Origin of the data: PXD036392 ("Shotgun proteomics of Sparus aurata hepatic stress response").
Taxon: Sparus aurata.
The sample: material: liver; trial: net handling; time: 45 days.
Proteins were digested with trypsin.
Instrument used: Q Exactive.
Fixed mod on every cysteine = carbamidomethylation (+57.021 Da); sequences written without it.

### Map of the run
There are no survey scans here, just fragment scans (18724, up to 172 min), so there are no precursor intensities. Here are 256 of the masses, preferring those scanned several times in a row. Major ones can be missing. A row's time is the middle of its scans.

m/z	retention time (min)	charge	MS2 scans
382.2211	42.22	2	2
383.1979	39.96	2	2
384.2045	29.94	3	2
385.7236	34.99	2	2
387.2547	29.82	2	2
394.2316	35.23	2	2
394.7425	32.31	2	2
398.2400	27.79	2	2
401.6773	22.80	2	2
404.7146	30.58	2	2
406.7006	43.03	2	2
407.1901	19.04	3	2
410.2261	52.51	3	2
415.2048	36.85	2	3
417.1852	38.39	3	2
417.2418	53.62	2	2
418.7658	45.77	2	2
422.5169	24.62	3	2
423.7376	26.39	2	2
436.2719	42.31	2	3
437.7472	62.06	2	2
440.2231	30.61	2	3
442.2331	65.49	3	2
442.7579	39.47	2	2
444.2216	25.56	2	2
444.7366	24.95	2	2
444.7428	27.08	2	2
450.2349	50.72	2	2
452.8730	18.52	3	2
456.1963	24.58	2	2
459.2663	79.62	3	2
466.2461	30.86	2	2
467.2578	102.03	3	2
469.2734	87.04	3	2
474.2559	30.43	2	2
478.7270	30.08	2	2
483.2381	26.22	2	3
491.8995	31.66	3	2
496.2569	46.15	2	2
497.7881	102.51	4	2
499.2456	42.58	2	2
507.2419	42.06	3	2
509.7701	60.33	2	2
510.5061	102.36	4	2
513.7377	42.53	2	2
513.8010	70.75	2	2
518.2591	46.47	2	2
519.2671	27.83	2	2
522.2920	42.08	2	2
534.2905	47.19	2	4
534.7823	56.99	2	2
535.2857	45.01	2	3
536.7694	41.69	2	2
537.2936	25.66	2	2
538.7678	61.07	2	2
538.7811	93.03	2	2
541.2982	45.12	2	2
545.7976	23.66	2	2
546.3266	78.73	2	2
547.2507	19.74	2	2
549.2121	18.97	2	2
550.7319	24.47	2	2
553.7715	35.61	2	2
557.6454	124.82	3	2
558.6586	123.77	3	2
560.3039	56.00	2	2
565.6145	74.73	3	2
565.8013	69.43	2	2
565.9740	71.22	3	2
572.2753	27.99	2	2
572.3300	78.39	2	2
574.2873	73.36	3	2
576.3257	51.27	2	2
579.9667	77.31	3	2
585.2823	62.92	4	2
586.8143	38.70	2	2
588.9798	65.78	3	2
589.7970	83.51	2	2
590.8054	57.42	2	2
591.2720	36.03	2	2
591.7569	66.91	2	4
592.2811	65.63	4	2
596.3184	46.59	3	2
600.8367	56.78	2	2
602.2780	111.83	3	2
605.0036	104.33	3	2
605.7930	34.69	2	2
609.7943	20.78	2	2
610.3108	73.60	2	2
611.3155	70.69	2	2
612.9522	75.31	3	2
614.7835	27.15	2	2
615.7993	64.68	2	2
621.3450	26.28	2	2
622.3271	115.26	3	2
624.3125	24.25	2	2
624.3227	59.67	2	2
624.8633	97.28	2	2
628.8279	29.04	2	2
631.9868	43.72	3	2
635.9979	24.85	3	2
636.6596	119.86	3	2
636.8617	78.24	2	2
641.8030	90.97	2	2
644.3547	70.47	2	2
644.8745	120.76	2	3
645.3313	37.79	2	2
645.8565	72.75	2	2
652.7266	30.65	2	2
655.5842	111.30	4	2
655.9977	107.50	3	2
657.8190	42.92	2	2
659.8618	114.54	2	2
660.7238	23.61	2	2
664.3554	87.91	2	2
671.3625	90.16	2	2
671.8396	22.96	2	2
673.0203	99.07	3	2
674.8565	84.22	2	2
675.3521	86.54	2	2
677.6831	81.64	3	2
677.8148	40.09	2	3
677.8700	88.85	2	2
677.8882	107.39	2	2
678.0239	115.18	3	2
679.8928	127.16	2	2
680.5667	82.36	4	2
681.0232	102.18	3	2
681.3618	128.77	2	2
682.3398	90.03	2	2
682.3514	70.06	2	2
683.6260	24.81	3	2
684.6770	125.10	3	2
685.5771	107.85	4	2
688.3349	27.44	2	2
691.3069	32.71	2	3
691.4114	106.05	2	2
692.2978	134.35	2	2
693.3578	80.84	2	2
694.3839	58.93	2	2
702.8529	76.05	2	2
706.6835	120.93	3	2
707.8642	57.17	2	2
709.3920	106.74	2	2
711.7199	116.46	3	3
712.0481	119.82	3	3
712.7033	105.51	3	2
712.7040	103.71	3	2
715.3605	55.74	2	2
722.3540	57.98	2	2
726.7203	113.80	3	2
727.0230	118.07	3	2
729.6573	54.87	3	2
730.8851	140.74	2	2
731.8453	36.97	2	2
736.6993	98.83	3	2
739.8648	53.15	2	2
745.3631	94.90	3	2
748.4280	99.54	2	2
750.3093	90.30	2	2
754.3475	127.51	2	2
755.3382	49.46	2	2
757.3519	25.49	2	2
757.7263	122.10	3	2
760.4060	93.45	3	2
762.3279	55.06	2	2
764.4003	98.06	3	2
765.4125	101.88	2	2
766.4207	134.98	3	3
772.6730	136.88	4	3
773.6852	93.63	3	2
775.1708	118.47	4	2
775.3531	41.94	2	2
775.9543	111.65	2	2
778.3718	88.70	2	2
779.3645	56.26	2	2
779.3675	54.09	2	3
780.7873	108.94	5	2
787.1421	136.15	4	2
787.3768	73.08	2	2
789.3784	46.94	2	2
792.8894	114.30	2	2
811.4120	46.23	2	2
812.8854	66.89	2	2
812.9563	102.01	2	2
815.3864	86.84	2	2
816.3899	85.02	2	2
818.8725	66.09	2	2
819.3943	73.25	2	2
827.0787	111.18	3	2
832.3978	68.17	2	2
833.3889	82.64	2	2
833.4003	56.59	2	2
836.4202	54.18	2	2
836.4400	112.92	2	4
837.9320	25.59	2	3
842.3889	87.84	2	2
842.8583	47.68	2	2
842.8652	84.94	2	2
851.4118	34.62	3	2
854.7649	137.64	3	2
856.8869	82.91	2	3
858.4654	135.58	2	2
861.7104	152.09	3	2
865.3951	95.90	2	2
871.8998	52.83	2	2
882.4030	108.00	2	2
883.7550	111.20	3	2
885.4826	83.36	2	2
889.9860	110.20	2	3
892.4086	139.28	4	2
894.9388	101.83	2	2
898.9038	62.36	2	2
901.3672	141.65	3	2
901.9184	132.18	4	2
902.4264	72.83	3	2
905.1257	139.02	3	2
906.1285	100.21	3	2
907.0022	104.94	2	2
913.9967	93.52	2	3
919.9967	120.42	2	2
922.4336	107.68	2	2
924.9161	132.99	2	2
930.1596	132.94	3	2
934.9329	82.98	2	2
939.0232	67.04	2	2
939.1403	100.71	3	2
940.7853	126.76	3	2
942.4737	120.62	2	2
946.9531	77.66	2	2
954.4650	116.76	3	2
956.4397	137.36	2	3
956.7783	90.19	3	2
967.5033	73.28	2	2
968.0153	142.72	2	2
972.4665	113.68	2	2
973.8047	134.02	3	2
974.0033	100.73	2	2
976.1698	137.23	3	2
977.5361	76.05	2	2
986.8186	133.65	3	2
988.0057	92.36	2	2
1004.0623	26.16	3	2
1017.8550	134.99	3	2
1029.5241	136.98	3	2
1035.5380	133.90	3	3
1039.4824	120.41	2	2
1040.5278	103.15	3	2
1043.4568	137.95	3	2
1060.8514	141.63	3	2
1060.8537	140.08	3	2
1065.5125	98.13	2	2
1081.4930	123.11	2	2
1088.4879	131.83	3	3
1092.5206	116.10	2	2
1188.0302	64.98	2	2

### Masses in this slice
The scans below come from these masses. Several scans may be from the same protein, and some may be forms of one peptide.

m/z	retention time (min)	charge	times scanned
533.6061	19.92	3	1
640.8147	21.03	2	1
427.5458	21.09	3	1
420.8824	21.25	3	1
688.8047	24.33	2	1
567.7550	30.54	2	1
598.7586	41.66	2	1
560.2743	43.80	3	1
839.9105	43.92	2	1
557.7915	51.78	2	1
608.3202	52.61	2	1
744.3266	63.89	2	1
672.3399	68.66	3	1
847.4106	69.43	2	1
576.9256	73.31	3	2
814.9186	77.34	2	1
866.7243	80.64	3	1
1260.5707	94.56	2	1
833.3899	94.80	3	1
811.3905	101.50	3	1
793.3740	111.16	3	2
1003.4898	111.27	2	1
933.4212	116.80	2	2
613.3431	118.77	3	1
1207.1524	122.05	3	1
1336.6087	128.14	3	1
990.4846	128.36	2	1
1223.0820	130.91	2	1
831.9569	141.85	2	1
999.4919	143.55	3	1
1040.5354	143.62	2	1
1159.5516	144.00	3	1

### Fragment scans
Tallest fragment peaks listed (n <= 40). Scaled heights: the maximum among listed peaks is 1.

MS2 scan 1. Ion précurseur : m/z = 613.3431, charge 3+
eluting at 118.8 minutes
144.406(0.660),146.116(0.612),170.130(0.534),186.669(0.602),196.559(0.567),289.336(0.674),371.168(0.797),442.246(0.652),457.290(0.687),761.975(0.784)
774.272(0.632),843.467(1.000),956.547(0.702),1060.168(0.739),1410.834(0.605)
Fragment assignments: 843.467 [y7]; 956.547 [y8 +L]
Best candidate: DLLQDPSLLEGRVNLR
Estimated confidence: very low, 25%
Competing matches: -
Protein: lysophospholipase (PNPLA7, A0A671UR08), if the peptide is right

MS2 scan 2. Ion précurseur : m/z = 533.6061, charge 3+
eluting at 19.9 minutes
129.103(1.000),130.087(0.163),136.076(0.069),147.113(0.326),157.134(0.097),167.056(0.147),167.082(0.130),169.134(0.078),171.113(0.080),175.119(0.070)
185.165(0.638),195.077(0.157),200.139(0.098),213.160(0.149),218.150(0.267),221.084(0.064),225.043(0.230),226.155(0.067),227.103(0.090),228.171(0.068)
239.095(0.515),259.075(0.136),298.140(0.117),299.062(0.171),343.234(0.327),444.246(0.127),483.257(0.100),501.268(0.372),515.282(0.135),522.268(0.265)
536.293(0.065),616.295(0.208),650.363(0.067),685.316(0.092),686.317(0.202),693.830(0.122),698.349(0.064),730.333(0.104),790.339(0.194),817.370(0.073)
Fragment assignments: 147.113 [y1 +K]; 218.150 [y2 +A]; 444.246 [y4 +PE]; 501.268 [y5 +G]; 616.295 [y6 +D]; 730.333 [y7 +N]; 817.370 [y8 +S]; 693.830 [y13^2+]; 213.160 [b2 +LV]; 129.103 [y1-H2O]; 130.087 [y1-NH3]; 200.139 [y2-H2O]; 483.257 [y5-H2O]; 685.316 [y13-NH3^2+]; 185.165 [a2]; 298.140 [internal-PEA]
Best candidate: LVKPTENSNDGPEAK
Estimated confidence: high, 99%
Competing matches: -
Protein: SUMO-activating enzyme subunit 1 (SAE1, A0A671WGM5)

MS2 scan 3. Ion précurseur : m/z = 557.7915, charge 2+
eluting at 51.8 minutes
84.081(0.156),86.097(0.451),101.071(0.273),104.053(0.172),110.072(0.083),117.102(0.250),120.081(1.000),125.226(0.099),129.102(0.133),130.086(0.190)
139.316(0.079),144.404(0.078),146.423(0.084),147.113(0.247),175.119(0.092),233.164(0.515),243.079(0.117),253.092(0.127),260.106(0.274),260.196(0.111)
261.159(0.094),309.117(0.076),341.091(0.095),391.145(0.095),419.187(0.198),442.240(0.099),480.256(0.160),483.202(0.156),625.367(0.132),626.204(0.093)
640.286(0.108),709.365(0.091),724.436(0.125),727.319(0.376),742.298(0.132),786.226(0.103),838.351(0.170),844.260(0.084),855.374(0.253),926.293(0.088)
Fragment assignments: 147.113 [y1 +K]; 260.196 [y2 +L]; 625.367 [y5 +HDI]; 724.436 [y6 +V]; 260.106 [b2 +VC]; 391.145 [b3 +M]; 742.298 [b6 +VHD]; 855.374 [b7 +I]; 129.102 [y1-H2O]; 130.086 [y1-NH3]; 419.187 [b7-H2O^2+]; 483.202 [internal-MVHD]; 84.081 [Imm-K-NH3]; 86.097 [Imm-L/I]; 104.053 [Imm-M]; 110.072 [Imm-H]
Best candidate: VCMVHDILK
Estimated confidence: high, 99%
Competing matches: -
Protein: Bifunctional purine biosynthesis protein ATIC (ATIC, A0A671WYC6)

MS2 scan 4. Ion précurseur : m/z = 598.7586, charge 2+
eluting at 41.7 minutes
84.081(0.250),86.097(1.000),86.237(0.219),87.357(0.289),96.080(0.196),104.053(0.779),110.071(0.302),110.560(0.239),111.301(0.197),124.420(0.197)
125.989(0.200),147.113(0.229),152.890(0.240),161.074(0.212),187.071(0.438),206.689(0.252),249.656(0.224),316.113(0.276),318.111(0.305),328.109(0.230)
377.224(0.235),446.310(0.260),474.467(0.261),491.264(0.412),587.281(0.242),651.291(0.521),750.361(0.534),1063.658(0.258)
Fragment assignments: 147.113 [y1 +K]; 491.264 [y4 +ACI]; 651.291 [y5 +C]; 750.361 [y6 +V]; 318.111 [b3 +MGE]; 161.074 [a2]; 187.071 [internal-GE]; 316.113 [internal-GEE]; 84.081 [Imm-K-NH3]; 86.097 [Imm-L/I]; 104.053 [Imm-M]
Best candidate: MGEEVCACIK
Estimated confidence: high, 99%
Competing matches: -
Protein: Medium-chain acyl-CoA ligase ACSF2, mitochondrial (ACSF2, A0A671YHJ5)

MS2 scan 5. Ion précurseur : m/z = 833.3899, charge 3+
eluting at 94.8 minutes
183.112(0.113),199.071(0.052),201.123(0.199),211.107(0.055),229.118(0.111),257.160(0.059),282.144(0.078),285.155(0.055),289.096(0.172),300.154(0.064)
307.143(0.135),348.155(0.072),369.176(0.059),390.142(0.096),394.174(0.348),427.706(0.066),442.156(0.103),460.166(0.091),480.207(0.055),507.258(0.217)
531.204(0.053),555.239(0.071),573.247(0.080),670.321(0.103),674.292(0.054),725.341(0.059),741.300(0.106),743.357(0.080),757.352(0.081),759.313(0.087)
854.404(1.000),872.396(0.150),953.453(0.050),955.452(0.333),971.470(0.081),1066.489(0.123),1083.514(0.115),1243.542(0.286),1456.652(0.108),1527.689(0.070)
Fragment assignments: 307.143 [y2 +CK]; 394.174 [y3 +S]; 507.258 [y4 +L]; 670.321 [y5 +Y]; 757.352 [y6 +S]; 854.404 [y7 +P]; 427.706 [y7^2+]; 955.452 [y8 +T]; 1083.514 [y9 +Q]; 1243.542 [y10 +C]; 1456.652 [y13 +GGV]; 1527.689 [y14 +A]; 229.118 [b2 +EV]; 300.154 [b3 +A]; 573.247 [b6 +SEG]; 759.313 [b8 +DA]; 872.396 [b9 +L]; 971.470 [b10 +V]; 1066.489 [y9-NH3]; 211.107 [b2-H2O]; 282.144 [b3-H2O]; 369.176 [b4-H2O]; 555.239 [b6-H2O]; 741.300 [b8-H2O]; 953.453 [b10-H2O]; 201.123 [a2]; 285.155 [internal-VAGG]; 289.096 [internal-CQ]; 348.155 [internal-PSY]; 390.142 [internal-CQT]
Best candidate: EVASEGDALVAGGVCQTPSYLSCK
Estimated confidence: high, 99%
Competing matches: -
Protein: Betaine homocysteine methyltransferase (BHMT, Q1KMD2)

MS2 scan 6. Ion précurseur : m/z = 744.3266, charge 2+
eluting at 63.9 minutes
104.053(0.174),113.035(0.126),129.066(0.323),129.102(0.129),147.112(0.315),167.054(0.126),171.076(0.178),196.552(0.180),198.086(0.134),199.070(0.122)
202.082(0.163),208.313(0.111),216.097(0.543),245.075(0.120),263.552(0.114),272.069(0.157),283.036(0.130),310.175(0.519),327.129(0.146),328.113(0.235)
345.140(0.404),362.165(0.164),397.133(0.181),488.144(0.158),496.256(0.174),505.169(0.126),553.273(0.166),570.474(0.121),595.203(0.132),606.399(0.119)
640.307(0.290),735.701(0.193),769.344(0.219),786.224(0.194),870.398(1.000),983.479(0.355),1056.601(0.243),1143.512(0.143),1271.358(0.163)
Fragment assignments: 147.112 [y1 +K]; 310.175 [y2 +Y]; 496.256 [y3 +W]; 553.273 [y4 +G]; 640.307 [y5 +S]; 769.344 [y6 +E]; 870.398 [y7 +T]; 983.479 [y8 +I]; 1143.512 [y9 +C]; 216.097 [b2 +TN]; 345.140 [b3 +E]; 505.169 [b4 +C]; 129.102 [y1-H2O]; 198.086 [b2-H2O]; 199.070 [b2-NH3]; 327.129 [b3-H2O]; 328.113 [b3-NH3]; 488.144 [b4-NH3]
Best candidate: TNECITESGWYK
Estimated confidence: high, 99%
Competing matches: -
Protein: Medium-chain acyl-CoA ligase ACSF2, mitochondrial (ACSF2, A0A671YHJ5)

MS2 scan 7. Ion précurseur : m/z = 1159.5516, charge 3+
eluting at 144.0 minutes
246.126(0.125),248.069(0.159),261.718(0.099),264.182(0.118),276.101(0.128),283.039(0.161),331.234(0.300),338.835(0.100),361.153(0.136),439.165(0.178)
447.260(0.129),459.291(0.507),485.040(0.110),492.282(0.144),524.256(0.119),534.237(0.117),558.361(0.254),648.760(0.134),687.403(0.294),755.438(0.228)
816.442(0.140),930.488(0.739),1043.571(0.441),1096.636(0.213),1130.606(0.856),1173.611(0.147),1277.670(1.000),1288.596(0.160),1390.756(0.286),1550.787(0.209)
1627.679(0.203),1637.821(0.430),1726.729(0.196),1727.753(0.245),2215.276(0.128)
Fragment assignments: 331.234 [y3 +LAK]; 459.291 [y5 +GA]; 558.361 [y6 +V]; 687.403 [y7 +E]; 816.442 [y8 +E]; 930.488 [y9 +N]; 1043.571 [y10 +L]; 1130.606 [y11 +S]; 1277.670 [y12 +F]; 1390.756 [y13 +I]; 1550.787 [y14 +C]; 1637.821 [y15 +S]; 276.101 [b3 +GSM]; 439.165 [b4 +Y]; 1627.679 [b14]; 534.237 [b5-H2O]; 248.069 [internal-SC]; 361.153 [internal-ISC]
Best candidate: GSMYLEEETDNKTEVISCIFSLNEEVGALAK
Estimated confidence: high, 99%
Competing matches: -
Protein: Phenylalanine-4-hydroxylase (PAH, A0A671WT04)

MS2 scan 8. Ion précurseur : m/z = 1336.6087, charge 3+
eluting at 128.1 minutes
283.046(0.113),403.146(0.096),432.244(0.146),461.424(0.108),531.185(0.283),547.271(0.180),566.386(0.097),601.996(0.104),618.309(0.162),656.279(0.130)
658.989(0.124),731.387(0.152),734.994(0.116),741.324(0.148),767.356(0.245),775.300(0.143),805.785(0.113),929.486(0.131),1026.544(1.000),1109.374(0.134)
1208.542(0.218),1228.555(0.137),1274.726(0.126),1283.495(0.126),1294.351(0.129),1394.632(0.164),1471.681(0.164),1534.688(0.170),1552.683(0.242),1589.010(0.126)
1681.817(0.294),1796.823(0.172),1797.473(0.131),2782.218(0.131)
Fragment assignments: 432.244 [y4]; 547.271 [y5 +D]; 618.309 [y6 +A]; 731.387 [y7 +L]; 929.486 [y9 +PT]; 1026.544 [y10 +P]; 1471.681 [y14]; 1681.817 [y16 +PL]; 1228.555 [y23^2+]; 1208.542 [b12]; 1394.632 [b13 +W]; 741.324 [b14^2+ +S]; 1552.683 [b15 +A]; 1796.823 [b17 +PF]; 2782.218 [y26-H2O]; 1534.688 [b15-H2O]; 531.185 [internal-PTCGD]; 656.279 [internal-PLGCNN]
Best candidate: GNAAVECLAHGQWSAPFPTCGDPLGCNNPPTLADGDIK
Estimated confidence: fairly high, 90%
Competing matches: -
Protein: Sushi domain-containing protein (A0A671VP16)

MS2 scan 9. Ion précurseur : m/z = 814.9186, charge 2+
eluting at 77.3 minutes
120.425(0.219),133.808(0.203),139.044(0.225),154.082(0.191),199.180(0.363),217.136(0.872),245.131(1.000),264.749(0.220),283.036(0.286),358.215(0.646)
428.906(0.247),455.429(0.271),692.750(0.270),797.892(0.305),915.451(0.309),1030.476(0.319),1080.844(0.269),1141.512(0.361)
Fragment assignments: 915.451 [y9]; 1030.476 [y10 +D]; 245.131 [b2 +MI]; 358.215 [b3 +L]; 1141.512 [y11-NH3]; 217.136 [a2]
Best candidate: MILIQDGSQGPNIDK
Estimated confidence: fairly high, 90%
Competing matches: -

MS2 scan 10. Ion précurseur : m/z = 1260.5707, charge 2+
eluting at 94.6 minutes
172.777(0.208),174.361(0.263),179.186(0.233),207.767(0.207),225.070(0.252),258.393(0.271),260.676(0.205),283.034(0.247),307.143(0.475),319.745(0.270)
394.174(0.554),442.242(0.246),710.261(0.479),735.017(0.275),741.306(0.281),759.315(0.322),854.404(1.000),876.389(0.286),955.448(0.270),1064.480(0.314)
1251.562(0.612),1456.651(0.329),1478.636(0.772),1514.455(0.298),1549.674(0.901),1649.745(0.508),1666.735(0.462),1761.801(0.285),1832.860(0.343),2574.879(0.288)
Fragment assignments: no ion series assigned
Best candidate: no peptide assigned

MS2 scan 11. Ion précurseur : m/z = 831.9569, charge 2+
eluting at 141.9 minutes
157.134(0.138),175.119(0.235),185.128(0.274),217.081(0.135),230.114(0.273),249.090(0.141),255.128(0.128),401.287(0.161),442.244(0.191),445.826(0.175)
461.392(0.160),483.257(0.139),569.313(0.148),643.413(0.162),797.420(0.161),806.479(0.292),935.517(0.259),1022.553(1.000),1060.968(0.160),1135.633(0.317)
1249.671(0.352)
Fragment assignments: 175.119 [y1 +R]; 401.287 [y3 +LL]; 643.413 [y5 +LE]; 806.479 [y6 +Y]; 935.517 [y7 +E]; 1022.553 [y8 +S]; 1135.633 [y9 +L]; 1249.671 [y10 +N]; 185.128 [b2 +IA]; 157.134 [a2]; 217.081 [internal-SE]; 230.114 [internal-TQ]
Best candidate: IATQNLSEYLELLR
Estimated confidence: high, 99%
Competing matches: -
Protein: Transmembrane protein 214 (TMEM214, A0A671U0S2)

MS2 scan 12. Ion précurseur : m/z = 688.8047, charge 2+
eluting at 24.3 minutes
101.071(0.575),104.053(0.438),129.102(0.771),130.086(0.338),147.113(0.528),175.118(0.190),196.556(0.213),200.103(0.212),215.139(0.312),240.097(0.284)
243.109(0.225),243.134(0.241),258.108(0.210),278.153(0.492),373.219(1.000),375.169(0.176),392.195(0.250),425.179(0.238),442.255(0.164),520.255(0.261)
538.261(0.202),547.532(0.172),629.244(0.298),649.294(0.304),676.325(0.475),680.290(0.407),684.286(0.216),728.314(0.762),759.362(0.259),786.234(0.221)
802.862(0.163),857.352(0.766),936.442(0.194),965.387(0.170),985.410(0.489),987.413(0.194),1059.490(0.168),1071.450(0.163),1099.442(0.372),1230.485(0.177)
Fragment assignments: 147.113 [y1 +K]; 278.153 [y2 +M]; 392.195 [y3 +N]; 520.255 [y4 +Q]; 649.294 [y5 +E]; 629.244 [b5]; 728.314 [b6 +V]; 857.352 [b7 +E]; 985.410 [b8 +Q]; 1099.442 [b9 +N]; 1230.485 [b10 +M]; 129.102 [y1-H2O]; 130.086 [y1-NH3]; 375.169 [y3-NH3]; 680.290 [precursor-NH3^2+]; 240.097 [internal-EQ-H2O]; 243.109 [internal-QN]; 258.108 [internal-EQ]; 101.071 [Imm-Q]; 104.053 [Imm-M]
Best candidate: CRN(-nh3)NTVEQNMK
Estimated confidence: very low, 35%
Competing matches: CRNN(-nh3)TVEQNMK [very low, 35%]
Localization is not certain.
Protein: Bifunctional glutamate/proline--tRNA ligase (EPRS1, A0A671YUF6), if the peptide is right

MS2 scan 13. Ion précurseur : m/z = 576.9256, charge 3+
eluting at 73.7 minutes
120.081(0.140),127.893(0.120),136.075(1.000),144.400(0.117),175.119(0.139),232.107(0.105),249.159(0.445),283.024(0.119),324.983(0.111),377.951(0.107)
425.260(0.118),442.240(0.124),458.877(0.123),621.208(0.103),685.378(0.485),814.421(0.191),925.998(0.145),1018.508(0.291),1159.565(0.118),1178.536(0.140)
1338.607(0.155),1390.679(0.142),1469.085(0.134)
Fragment assignments: 175.119 [y1 +R]; 425.260 [y3 +HI]; 685.378 [y5 +PY]; 814.421 [y6 +E]; 1018.508 [y8 +GF]; 1178.536 [y9 +C]; 249.159 [a2]; 120.081 [Imm-F]; 136.075 [Imm-Y]
Best candidate: YIGGCCGFEPYHIR
Estimated confidence: fairly high, 90%
Competing matches: -
Protein: a variant or close relative of Betaine homocysteine methyltransferase (BHMT, Q1KMD2)

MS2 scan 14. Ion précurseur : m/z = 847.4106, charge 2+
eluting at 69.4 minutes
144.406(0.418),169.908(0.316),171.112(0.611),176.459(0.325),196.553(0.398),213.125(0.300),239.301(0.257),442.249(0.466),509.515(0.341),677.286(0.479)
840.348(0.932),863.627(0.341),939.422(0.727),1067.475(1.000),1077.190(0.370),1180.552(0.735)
Fragment assignments: 677.286 [y5]; 840.348 [y6 +Y]; 939.422 [y7 +V]; 1067.475 [y8 +Q]; 1180.552 [y9 +I]; 171.112 [b2 +VA]
Best candidate: VAGSAQIQVYNMCPR
Estimated confidence: fairly high, 90%
Competing matches: -
Protein: Cytochrome P450 2K1-like (LOC115574775, A0A671YLX0)

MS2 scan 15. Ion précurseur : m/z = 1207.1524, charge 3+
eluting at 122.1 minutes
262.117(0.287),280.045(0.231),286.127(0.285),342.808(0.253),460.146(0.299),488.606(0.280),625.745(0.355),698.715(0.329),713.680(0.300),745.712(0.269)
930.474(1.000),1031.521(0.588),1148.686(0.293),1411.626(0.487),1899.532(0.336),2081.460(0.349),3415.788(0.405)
Fragment assignments: 930.474 [y8]; 1031.521 [y9 +T]; 1411.626 [y12 +CGY]; 262.117 [b2 +NF]
Best candidate: NFDAGWCSM(ox)GASSNPCSDTFCGYTPESEIEVK
Estimated confidence: low, 60%
Competing matches: -
Protein: Carboxypeptidase B (CPB1, A0A671XNG6), if the peptide is right

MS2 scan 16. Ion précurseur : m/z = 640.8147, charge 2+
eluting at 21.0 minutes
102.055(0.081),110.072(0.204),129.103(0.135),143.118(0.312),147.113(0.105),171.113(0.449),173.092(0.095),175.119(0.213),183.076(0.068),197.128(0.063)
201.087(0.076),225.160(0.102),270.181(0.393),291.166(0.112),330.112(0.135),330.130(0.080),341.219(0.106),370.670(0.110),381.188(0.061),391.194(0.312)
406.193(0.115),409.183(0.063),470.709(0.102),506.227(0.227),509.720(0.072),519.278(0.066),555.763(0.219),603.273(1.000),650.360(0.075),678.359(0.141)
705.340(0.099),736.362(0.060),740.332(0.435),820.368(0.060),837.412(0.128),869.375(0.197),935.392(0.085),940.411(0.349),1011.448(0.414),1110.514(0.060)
Fragment assignments: 175.119 [y1 +R]; 391.194 [y3 +SE]; 603.273 [y5 +PD]; 740.332 [y6 +H]; 370.670 [y6^2+]; 869.375 [y7 +E]; 940.411 [y8 +A]; 470.709 [y8^2+]; 1011.448 [y9 +A]; 1110.514 [y10 +V]; 555.763 [y10^2+]; 171.113 [b2 +GL]; 270.181 [b3 +V]; 341.219 [b4 +A]; 678.359 [b7 +AEH]; 143.118 [a2]; 650.360 [a7]; 409.183 [internal-AAEH]; 102.055 [Imm-E]; 110.072 [Imm-H]
Best candidate: GLVAAEHPDSER
Estimated confidence: high, 99%
Competing matches: -
Protein: Spectrin beta chain (SPTBN1, A0A671WI59)
Probable second peptide in the scan: EAM(ox)DDGEIDGSK/2 at m/z 641.76, with 147.113 [y1]; 201.087 [b2]; 291.166 [y3]; 406.193 [y4]; 519.278 [y5]; 705.340 [y7]; 820.368 [y8]; 935.392 [y9]

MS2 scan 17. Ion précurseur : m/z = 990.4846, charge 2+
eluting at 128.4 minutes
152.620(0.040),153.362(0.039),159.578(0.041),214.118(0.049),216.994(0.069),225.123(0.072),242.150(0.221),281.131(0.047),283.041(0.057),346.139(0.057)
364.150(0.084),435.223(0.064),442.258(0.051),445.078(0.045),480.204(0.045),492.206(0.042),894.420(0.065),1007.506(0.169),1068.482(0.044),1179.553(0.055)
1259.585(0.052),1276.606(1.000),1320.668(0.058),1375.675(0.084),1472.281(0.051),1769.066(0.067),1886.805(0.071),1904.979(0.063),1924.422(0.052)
Fragment assignments: 894.420 [y7]; 1007.506 [y8 +I]; 1179.553 [y10 +GD]; 1276.606 [y11 +P]; 1375.675 [y12 +V]; 242.150 [b2 +LQ]; 1259.585 [y11-NH3]; 225.123 [b2-NH3]; 346.139 [internal-FTD-H2O]; 364.150 [internal-FTD]; 492.206 [internal-QFTD]
Best candidate: LQFTDVPGDIFANQCVR
Estimated confidence: fairly high, 90%
Competing matches: -
Protein: Glucose-6-phosphate 1-dehydrogenase (G6PD, A0A671W2T6)

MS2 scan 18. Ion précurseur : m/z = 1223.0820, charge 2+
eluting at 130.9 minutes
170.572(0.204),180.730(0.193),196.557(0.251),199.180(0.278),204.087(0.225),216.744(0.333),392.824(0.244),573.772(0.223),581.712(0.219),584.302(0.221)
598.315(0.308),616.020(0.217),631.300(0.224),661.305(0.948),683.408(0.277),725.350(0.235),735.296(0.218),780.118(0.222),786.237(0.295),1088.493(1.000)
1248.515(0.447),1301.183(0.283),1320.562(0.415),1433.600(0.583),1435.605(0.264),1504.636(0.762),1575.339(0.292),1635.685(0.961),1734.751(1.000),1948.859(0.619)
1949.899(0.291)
Fragment assignments: 661.305 [y5]; 1088.493 [y9]; 1248.515 [y10 +C]; 1433.600 [y12 +NA]; 1504.636 [y13 +A]; 1635.685 [y14 +M]; 1734.751 [y15 +V]; 199.180 [a2]
Best candidate: ILGDVGGVVMANACGPCIGQWDR
Estimated confidence: fairly high, 90%
Competing matches: -
Protein: Aconitate hydratase, mitochondrial (ACO2, A0A671U1I2)

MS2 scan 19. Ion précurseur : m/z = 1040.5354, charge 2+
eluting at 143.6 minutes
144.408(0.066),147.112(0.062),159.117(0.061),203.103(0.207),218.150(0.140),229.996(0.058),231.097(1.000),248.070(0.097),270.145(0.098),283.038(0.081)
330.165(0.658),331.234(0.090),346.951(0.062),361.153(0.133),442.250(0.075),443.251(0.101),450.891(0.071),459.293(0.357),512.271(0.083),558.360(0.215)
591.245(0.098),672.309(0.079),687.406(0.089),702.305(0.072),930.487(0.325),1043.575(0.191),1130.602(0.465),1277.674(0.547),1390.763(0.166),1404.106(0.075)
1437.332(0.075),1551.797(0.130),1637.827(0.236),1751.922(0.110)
Compared with scan 7, the neutral mass is about 1396.58 Da lighter. The peaks in common include scan 7's y6, y7, y9, y10, y11, y12, y13 and y15. Moved by the same mass: that scan's b14 to 231.097 (b2 here).
Fragment assignments: 147.112 [y1 +K]; 218.150 [y2 +A]; 331.234 [y3 +L]; 459.293 [y5 +GA]; 558.360 [y6 +V]; 687.406 [y7 +E]; 930.487 [y9 +NE]; 1043.575 [y10 +L]; 1130.602 [y11 +S]; 1277.674 [y12 +F]; 1390.763 [y13 +I]; 1637.827 [y15 +SC]; 231.097 [b2 +TE]; 330.165 [b3 +V]; 443.251 [b4 +I]; 512.271 [b5-H2O]; 672.309 [b6-H2O]; 203.103 [a2]; 248.070 [internal-SC]; 361.153 [internal-ISC]
Best candidate: TEVISCIFSLNEEVGALAK
Estimated confidence: high, 99%
Competing matches: -
Protein: Phenylalanine-4-hydroxylase (PAH, A0A671WT04)

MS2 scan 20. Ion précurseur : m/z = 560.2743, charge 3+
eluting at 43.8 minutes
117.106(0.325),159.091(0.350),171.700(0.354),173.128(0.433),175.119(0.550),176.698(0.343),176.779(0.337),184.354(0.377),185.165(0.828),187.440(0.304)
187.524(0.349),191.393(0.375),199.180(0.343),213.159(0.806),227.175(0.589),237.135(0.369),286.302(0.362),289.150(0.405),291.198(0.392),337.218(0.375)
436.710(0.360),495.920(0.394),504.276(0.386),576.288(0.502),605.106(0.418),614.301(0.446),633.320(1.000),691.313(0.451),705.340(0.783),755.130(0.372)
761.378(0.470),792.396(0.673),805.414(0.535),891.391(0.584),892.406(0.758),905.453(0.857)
Fragment assignments: 175.119 [y1 +R]; 504.276 [y4 +ELS]; 633.320 [y5 +E]; 761.378 [y6 +Q]; 576.288 [b5]; 691.313 [b6 +D]
Best candidate: NPHVQDQVQEELSR
Estimated confidence: fairly high, 90%
Competing matches: -
Protein: Cytochrome P450 2K1-like (LOC115574775, A0A671YLX0)

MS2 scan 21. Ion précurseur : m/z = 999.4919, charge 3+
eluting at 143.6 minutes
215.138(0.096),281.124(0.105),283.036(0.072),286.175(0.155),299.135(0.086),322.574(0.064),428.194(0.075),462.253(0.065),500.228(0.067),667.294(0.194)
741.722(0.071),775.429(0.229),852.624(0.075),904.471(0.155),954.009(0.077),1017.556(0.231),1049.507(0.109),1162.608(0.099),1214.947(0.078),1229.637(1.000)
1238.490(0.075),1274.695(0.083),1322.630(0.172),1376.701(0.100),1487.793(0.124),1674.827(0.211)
Fragment assignments: 775.429 [y7]; 904.471 [y8 +E]; 1017.556 [y9 +I]; 1229.637 [y11 +PD]; 1376.701 [y12 +F]; 1674.827 [y15 +PNS]; 667.294 [b6]; 1049.507 [b10]; 1162.608 [b11 +I]; 1322.630 [b12 +C]; 281.124 [internal-PNS-H2O]; 286.175 [internal-VSV]; 299.135 [internal-PNS]
Best candidate: QGHTGWPVSVICPNSFPDIESVTEALR
Estimated confidence: fairly high, 90%
Competing matches: -
Protein: Zgc:154075 (zgc:154075, A0A671TKZ0)

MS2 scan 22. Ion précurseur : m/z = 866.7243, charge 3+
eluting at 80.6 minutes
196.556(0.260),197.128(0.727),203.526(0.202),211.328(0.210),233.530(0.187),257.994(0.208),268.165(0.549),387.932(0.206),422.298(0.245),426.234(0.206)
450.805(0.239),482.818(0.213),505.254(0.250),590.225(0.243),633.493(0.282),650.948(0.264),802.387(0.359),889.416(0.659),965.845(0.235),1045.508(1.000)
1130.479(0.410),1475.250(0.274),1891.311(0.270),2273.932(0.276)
Fragment assignments: 505.254 [y4]; 802.387 [y7 +PAE]; 889.416 [y8 +S]; 1045.508 [y10 +GV]; 1130.479 [y21^2+]; 197.128 [b2 +PV]; 268.165 [b3 +A]; 426.234 [b5 +AS]
Best candidate: PVAASMCIGPEGDMHGVSPAECAVR
Estimated confidence: fairly high, 90%
Competing matches: -
Protein: Betaine homocysteine methyltransferase (BHMT, Q1KMD2)

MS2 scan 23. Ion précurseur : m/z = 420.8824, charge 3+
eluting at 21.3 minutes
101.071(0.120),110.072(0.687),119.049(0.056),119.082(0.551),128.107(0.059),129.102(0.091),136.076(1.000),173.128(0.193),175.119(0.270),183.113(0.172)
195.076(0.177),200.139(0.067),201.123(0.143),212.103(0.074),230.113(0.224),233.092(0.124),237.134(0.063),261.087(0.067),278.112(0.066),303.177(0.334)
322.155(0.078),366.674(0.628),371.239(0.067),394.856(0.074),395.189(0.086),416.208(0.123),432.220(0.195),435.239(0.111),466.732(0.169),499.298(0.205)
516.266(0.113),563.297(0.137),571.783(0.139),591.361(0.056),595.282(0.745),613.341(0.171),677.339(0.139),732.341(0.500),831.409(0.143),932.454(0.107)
Fragment assignments: 175.119 [y1 +R]; 303.177 [y2 +Q]; 432.220 [y3 +E]; 595.282 [y4 +Y]; 732.341 [y5 +H]; 366.674 [y5^2+]; 831.409 [y6 +V]; 416.208 [y6^2+]; 932.454 [y7 +T]; 466.732 [y7^2+]; 516.266 [y8^2+ +V]; 230.113 [b2 +TQ]; 571.783 [y9-NH3^2+]; 212.103 [b2-H2O]; 173.128 [internal-VT-CO]; 183.113 [internal-VT-H2O]; 201.123 [internal-VT]; 237.134 [internal-VH]; 101.071 [Imm-Q]; 110.072 [Imm-H]; 136.076 [Imm-Y]
Best candidate: TQVTVHYEQR
Estimated confidence: high, 99%
Competing matches: -
Protein: S-adenosylmethionine synthase (MAT1A, A0A671YP32)

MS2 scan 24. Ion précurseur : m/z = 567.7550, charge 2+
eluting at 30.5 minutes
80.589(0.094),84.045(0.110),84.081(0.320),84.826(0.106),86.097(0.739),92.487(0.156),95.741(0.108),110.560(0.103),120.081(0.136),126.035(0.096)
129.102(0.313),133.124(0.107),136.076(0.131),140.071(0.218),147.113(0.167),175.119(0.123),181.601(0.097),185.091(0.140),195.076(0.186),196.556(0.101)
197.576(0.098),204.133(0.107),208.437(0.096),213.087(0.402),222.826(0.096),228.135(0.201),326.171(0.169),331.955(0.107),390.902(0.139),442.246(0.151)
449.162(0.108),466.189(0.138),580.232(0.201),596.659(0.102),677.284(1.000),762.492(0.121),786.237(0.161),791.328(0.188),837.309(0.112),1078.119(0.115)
Fragment assignments: 175.119 [y1 +R]; 466.189 [y3 +MC]; 580.232 [y4 +N]; 677.284 [y5 +P]; 791.328 [y6 +N]; 449.162 [y3-NH3]; 213.087 [b2-H2O]; 326.171 [b3-H2O]; 228.135 [internal-LN]; 84.045 [Imm-E-H2O]; 86.097 [Imm-L/I]
Best candidate: ETLNPNMCR
Estimated confidence: high, 99%
Competing matches: -
Protein: Cytochrome P450 2K1-like (LOC115574775, A0A671YLX0)

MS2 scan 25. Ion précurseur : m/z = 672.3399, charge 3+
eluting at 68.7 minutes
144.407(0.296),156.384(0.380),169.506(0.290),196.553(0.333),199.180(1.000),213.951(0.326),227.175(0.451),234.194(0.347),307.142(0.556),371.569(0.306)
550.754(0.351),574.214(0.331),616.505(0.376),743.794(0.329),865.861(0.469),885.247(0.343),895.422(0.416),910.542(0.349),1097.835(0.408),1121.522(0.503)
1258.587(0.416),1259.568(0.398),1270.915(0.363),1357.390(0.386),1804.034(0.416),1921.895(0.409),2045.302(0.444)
Fragment assignments: 307.142 [y2 +CK]; 1121.522 [y10]; 1258.587 [y11 +H]; 227.175 [b2 +LL]; 199.180 [a2]
Best candidate: LLGITCVHGNTTVENVCK
Estimated confidence: low, 60%
Competing matches: -
Protein: Si:dkey-4e7.3 (si:dkey-4e7.3, A0A671XPV5), if the peptide is right

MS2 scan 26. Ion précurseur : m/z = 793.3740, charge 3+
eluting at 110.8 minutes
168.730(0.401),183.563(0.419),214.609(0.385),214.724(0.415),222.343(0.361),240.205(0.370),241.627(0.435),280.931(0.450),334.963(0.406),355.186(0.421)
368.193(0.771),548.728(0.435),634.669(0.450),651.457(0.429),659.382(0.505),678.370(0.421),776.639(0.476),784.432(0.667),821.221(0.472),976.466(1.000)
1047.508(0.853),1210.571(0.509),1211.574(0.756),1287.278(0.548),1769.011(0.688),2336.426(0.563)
Fragment assignments: 659.382 [y5]; 976.466 [y8 +SDD]; 1047.508 [y9 +A]; 1210.571 [y10 +Y]; 1211.574 [y10 isotope]
Best candidate: AGANVMQTFTFYASDDKLENR
Estimated confidence: low, 60%
Competing matches: -
Protein: Betaine homocysteine methyltransferase (BHMT, Q1KMD2), if the peptide is right

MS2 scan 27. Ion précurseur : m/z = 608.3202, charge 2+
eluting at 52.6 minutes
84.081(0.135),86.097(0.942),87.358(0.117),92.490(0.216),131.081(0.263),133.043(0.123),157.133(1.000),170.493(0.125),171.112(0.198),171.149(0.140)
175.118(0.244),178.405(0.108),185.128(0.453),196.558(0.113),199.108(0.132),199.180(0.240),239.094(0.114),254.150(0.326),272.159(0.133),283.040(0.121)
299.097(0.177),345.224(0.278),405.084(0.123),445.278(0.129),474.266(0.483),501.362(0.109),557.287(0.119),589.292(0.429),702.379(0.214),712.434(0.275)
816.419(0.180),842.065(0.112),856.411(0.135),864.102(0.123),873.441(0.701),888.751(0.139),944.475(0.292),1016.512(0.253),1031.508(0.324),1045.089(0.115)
Fragment assignments: 175.118 [y1 +R]; 345.224 [y3 +AV]; 474.266 [y4 +E]; 589.292 [y5 +D]; 702.379 [y6 +I]; 816.419 [y7 +N]; 873.441 [y8 +G]; 944.475 [y9 +A]; 1031.508 [y10 +S]; 185.128 [b2 +AL]; 272.159 [b3 +S]; 856.411 [y8-NH3]; 254.150 [b3-H2O]; 157.133 [a2]; 171.112 [internal-AV]; 86.097 [Imm-L/I]
Best candidate: ALSAGNIDEAVR
Estimated confidence: high, 99%
Competing matches: -
Protein: Stress-induced-phosphoprotein 1 (STIP1, A0A671U2K8)

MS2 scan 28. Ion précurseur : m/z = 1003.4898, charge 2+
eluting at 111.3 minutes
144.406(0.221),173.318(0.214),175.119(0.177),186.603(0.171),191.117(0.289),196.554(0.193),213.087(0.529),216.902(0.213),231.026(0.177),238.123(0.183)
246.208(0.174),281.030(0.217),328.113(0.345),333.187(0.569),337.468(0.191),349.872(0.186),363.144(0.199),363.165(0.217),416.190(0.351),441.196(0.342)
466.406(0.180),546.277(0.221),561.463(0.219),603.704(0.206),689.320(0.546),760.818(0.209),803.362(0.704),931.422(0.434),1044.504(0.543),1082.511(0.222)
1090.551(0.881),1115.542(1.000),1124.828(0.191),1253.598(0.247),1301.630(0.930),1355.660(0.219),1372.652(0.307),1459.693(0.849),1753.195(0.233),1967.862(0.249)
Fragment assignments: 175.119 [y1 +R]; 333.187 [y3 +AS]; 689.320 [y7]; 803.362 [y8 +N]; 931.422 [y9 +Q]; 1044.504 [y10 +L]; 1115.542 [y11 +A]; 1301.630 [y12 +W]; 1372.652 [y13 +A]; 1459.693 [y14 +S]; 416.190 [b4-H2O]; 191.117 [a2]; 363.165 [internal-FNT]
Best candidate: AFNTLSAWALQNGPSDASR
Estimated confidence: high, 99%
Competing matches: -
Protein: STEAP family member 4 (STEAP4, A0A671TTR3)

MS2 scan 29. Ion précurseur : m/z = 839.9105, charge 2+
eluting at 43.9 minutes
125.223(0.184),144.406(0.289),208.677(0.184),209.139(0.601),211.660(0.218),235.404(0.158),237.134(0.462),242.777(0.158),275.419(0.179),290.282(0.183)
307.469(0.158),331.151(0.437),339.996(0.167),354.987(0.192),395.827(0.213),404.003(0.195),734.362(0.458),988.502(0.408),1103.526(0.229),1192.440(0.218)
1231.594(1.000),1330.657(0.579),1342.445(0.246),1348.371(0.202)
Fragment assignments: 988.502 [y8]; 1103.526 [y9 +D]; 1231.594 [y10 +Q]; 1330.657 [y11 +V]; 734.362 [y12^2+ +H]; 331.151 [b3-H2O]; 209.139 [internal-HV-CO]; 237.134 [internal-HV]
Best candidate: NPHVQDQVQEELSR
Estimated confidence: fairly high, 90%
Competing matches: -
Protein: Cytochrome P450 2K1-like (LOC115574775, A0A671YLX0)

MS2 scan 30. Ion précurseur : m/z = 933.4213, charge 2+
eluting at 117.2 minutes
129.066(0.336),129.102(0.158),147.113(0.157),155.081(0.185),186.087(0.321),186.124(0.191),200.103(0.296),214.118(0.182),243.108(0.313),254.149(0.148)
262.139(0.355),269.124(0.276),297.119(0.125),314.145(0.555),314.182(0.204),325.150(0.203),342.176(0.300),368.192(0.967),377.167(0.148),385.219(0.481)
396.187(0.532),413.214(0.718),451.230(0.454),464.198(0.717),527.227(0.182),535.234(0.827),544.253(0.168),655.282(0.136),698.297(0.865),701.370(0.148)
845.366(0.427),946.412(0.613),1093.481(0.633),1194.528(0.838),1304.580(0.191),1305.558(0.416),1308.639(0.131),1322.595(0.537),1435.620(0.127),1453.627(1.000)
Fragment assignments: 147.113 [y1 +K]; 262.139 [y2 +D]; 377.167 [y3 +D]; 464.198 [y4 +S]; 535.234 [y5 +A]; 698.297 [y6 +Y]; 845.366 [y7 +F]; 946.412 [y8 +T]; 1093.481 [y9 +F]; 1194.528 [y10 +T]; 1322.595 [y11 +Q]; 1453.627 [y12 +M]; 129.066 [b2 +AG]; 200.103 [b3 +A]; 314.145 [b4 +N]; 413.214 [b5 +V]; 544.253 [b6 +M]; 129.102 [y1-H2O]; 1304.580 [y11-H2O]; 1305.558 [y11-NH3]; 1435.620 [y12-H2O]; 297.119 [b4-NH3]; 396.187 [b5-NH3]; 527.227 [b6-NH3]; 655.282 [b7-NH3]; 385.219 [a5]; 186.087 [internal-AN]; 186.124 [internal-NV-CO]; 214.118 [internal-NV]; 243.108 [internal-GAN]; 342.176 [internal-GANV]
Best candidate: AGANVMQTFTFYASDDK
Estimated confidence: high, 99%
Competing matches: -
Protein: Betaine homocysteine methyltransferase (BHMT, Q1KMD2)

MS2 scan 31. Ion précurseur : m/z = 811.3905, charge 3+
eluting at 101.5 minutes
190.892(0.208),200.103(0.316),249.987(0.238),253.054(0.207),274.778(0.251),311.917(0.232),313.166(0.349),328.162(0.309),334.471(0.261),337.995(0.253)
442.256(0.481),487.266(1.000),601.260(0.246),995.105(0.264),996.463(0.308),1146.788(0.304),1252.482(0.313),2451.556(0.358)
Fragment assignments: 996.463 [y17^2+]; 200.103 [b3 +AGA]; 328.162 [b4 +Q]
Best candidate: AGAQIIGVNCHFDPM(ox)TCVQAVK
Estimated confidence: low, 60%
Competing matches: -
Protein: Betaine homocysteine methyltransferase (BHMT, Q1KMD2), if the peptide is right

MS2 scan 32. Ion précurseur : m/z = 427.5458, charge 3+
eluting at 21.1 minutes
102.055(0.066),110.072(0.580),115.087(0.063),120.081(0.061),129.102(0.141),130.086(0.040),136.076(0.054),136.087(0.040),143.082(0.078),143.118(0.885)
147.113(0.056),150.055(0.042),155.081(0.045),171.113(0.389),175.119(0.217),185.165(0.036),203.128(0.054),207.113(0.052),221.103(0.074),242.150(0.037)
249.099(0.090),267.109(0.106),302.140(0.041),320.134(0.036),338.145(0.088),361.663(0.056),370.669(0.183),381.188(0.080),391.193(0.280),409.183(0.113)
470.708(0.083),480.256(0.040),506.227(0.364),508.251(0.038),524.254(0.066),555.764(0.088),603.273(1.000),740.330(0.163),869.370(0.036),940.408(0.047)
The same neutral mass as scan 16, at another charge and at about the same time. Recurring here: that scan's y3, y5, y6, y6^2+, y7, y8, y8^2+ and y10^2+.
Fragment assignments: 175.119 [y1 +R]; 391.193 [y3 +SE]; 603.273 [y5 +PD]; 302.140 [y5^2+]; 740.330 [y6 +H]; 370.669 [y6^2+]; 869.370 [y7 +E]; 940.408 [y8 +A]; 470.708 [y8^2+]; 555.764 [y10^2+ +VA]; 171.113 [b2 +GL]; 361.663 [y6-H2O^2+]; 143.118 [a2]; 115.087 [internal-AA-CO]; 143.082 [internal-AA]; 242.150 [internal-VAA]; 249.099 [internal-EH-H2O]; 267.109 [internal-EH]; 320.134 [internal-AEH-H2O]; 338.145 [internal-AEH]; 409.183 [internal-AAEH]; 102.055 [Imm-E]; 110.072 [Imm-H]
Best candidate: GLVAAEHPDSER
Estimated confidence: high, 99%
Competing matches: -
Protein: Spectrin beta chain (SPTBN1, A0A671WI59)

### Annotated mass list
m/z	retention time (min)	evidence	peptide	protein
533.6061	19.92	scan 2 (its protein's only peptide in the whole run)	LVKPTENSNDGPEAK	SAE1 (rests on one peptide)
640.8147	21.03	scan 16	GLVAAEHPDSER	SPTBN1
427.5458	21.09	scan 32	GLVAAEHPDSER	SPTBN1
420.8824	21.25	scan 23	TQVTVHYEQR	MAT1A
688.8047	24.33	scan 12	CRN(-nh3)NTVEQNMK (only a guess)	EPRS1, if the peptide is right
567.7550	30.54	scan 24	ETLNPNMCR	Cytochrome P450 2K1-like (A0A671YLX0)
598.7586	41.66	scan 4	MGEEVCACIK	ACSF2
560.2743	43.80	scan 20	NPHVQDQVQEELSR	Cytochrome P450 2K1-like (A0A671YLX0)
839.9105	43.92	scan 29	NPHVQDQVQEELSR	Cytochrome P450 2K1-like (A0A671YLX0)
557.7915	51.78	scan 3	VCMVHDILK	ATIC
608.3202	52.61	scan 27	ALSAGNIDEAVR	STIP1
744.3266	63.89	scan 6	TNECITESGWYK	ACSF2
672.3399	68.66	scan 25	LLGITCVHGNTTVENVCK (uncertain)	si:dkey-4e7.3, if the peptide is right
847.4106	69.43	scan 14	VAGSAQIQVYNMCPR	Cytochrome P450 2K1-like (A0A671YLX0)
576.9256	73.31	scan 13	YIGGCCGFEPYHIR	a variant or close relative of BHMT
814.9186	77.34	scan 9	MILIQDGSQGPNIDK	-
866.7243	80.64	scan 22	PVAASMCIGPEGDMHGVSPAECAVR	BHMT
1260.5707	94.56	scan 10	unassigned	-
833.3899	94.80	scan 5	EVASEGDALVAGGVCQTPSYLSCK	BHMT
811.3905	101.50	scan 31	AGAQIIGVNCHFDPM(ox)TCVQAVK (uncertain)	BHMT, if the peptide is right
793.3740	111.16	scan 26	AGANVMQTFTFYASDDKLENR (uncertain)	BHMT, if the peptide is right
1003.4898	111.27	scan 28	AFNTLSAWALQNGPSDASR	STEAP4
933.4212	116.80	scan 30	AGANVMQTFTFYASDDK	BHMT
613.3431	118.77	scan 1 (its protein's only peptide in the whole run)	DLLQDPSLLEGRVNLR (only a guess)	PNPLA7, if the peptide is right (rests on one peptide)
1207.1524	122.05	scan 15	NFDAGWCSM(ox)GASSNPCSDTFCGYTPESEIEVK (uncertain)	CPB1, if the peptide is right
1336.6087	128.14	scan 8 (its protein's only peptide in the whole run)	GNAAVECLAHGQWSAPFPTCGDPLGCNNPPTLADGDIK	Sushi domain-containing protein (A0A671VP16) (rests on one peptide)
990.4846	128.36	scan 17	LQFTDVPGDIFANQCVR	G6PD
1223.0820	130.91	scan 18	ILGDVGGVVMANACGPCIGQWDR	ACO2
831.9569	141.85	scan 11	IATQNLSEYLELLR	TMEM214
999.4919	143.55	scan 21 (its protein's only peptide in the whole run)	QGHTGWPVSVICPNSFPDIESVTEALR	Zgc:154075 (A0A671TKZ0) (rests on one peptide)
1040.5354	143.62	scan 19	TEVISCIFSLNEEVGALAK	PAH
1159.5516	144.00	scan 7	GSMYLEEETDNKTEVISCIFSLNEEVGALAK	PAH

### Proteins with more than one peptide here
- Scans 4 and 6: 2 peptides of Medium-chain acyl-CoA ligase ACSF2, mitochondrial (ACSF2, A0A671YHJ5). These scans cover residues 473-484 and 542-551 of its 613 residues.
- Scans 5, 13, 22 and 30: 4 peptides of Betaine homocysteine methyltransferase (BHMT, Q1KMD2) or of its close relatives. Scans 26 and 31 may belong here too.
- Scans 7 and 19: 2 peptides of Phenylalanine-4-hydroxylase (PAH, A0A671WT04). These scans cover residues 29-59 of its 467 residues.
- Scans 14, 20, 24 and 29: 3 peptides of Cytochrome P450 2K1-like (LOC115574775, A0A671YLX0). These scans cover residues 220-234, 265-273 and 330-343 of its 522 residues.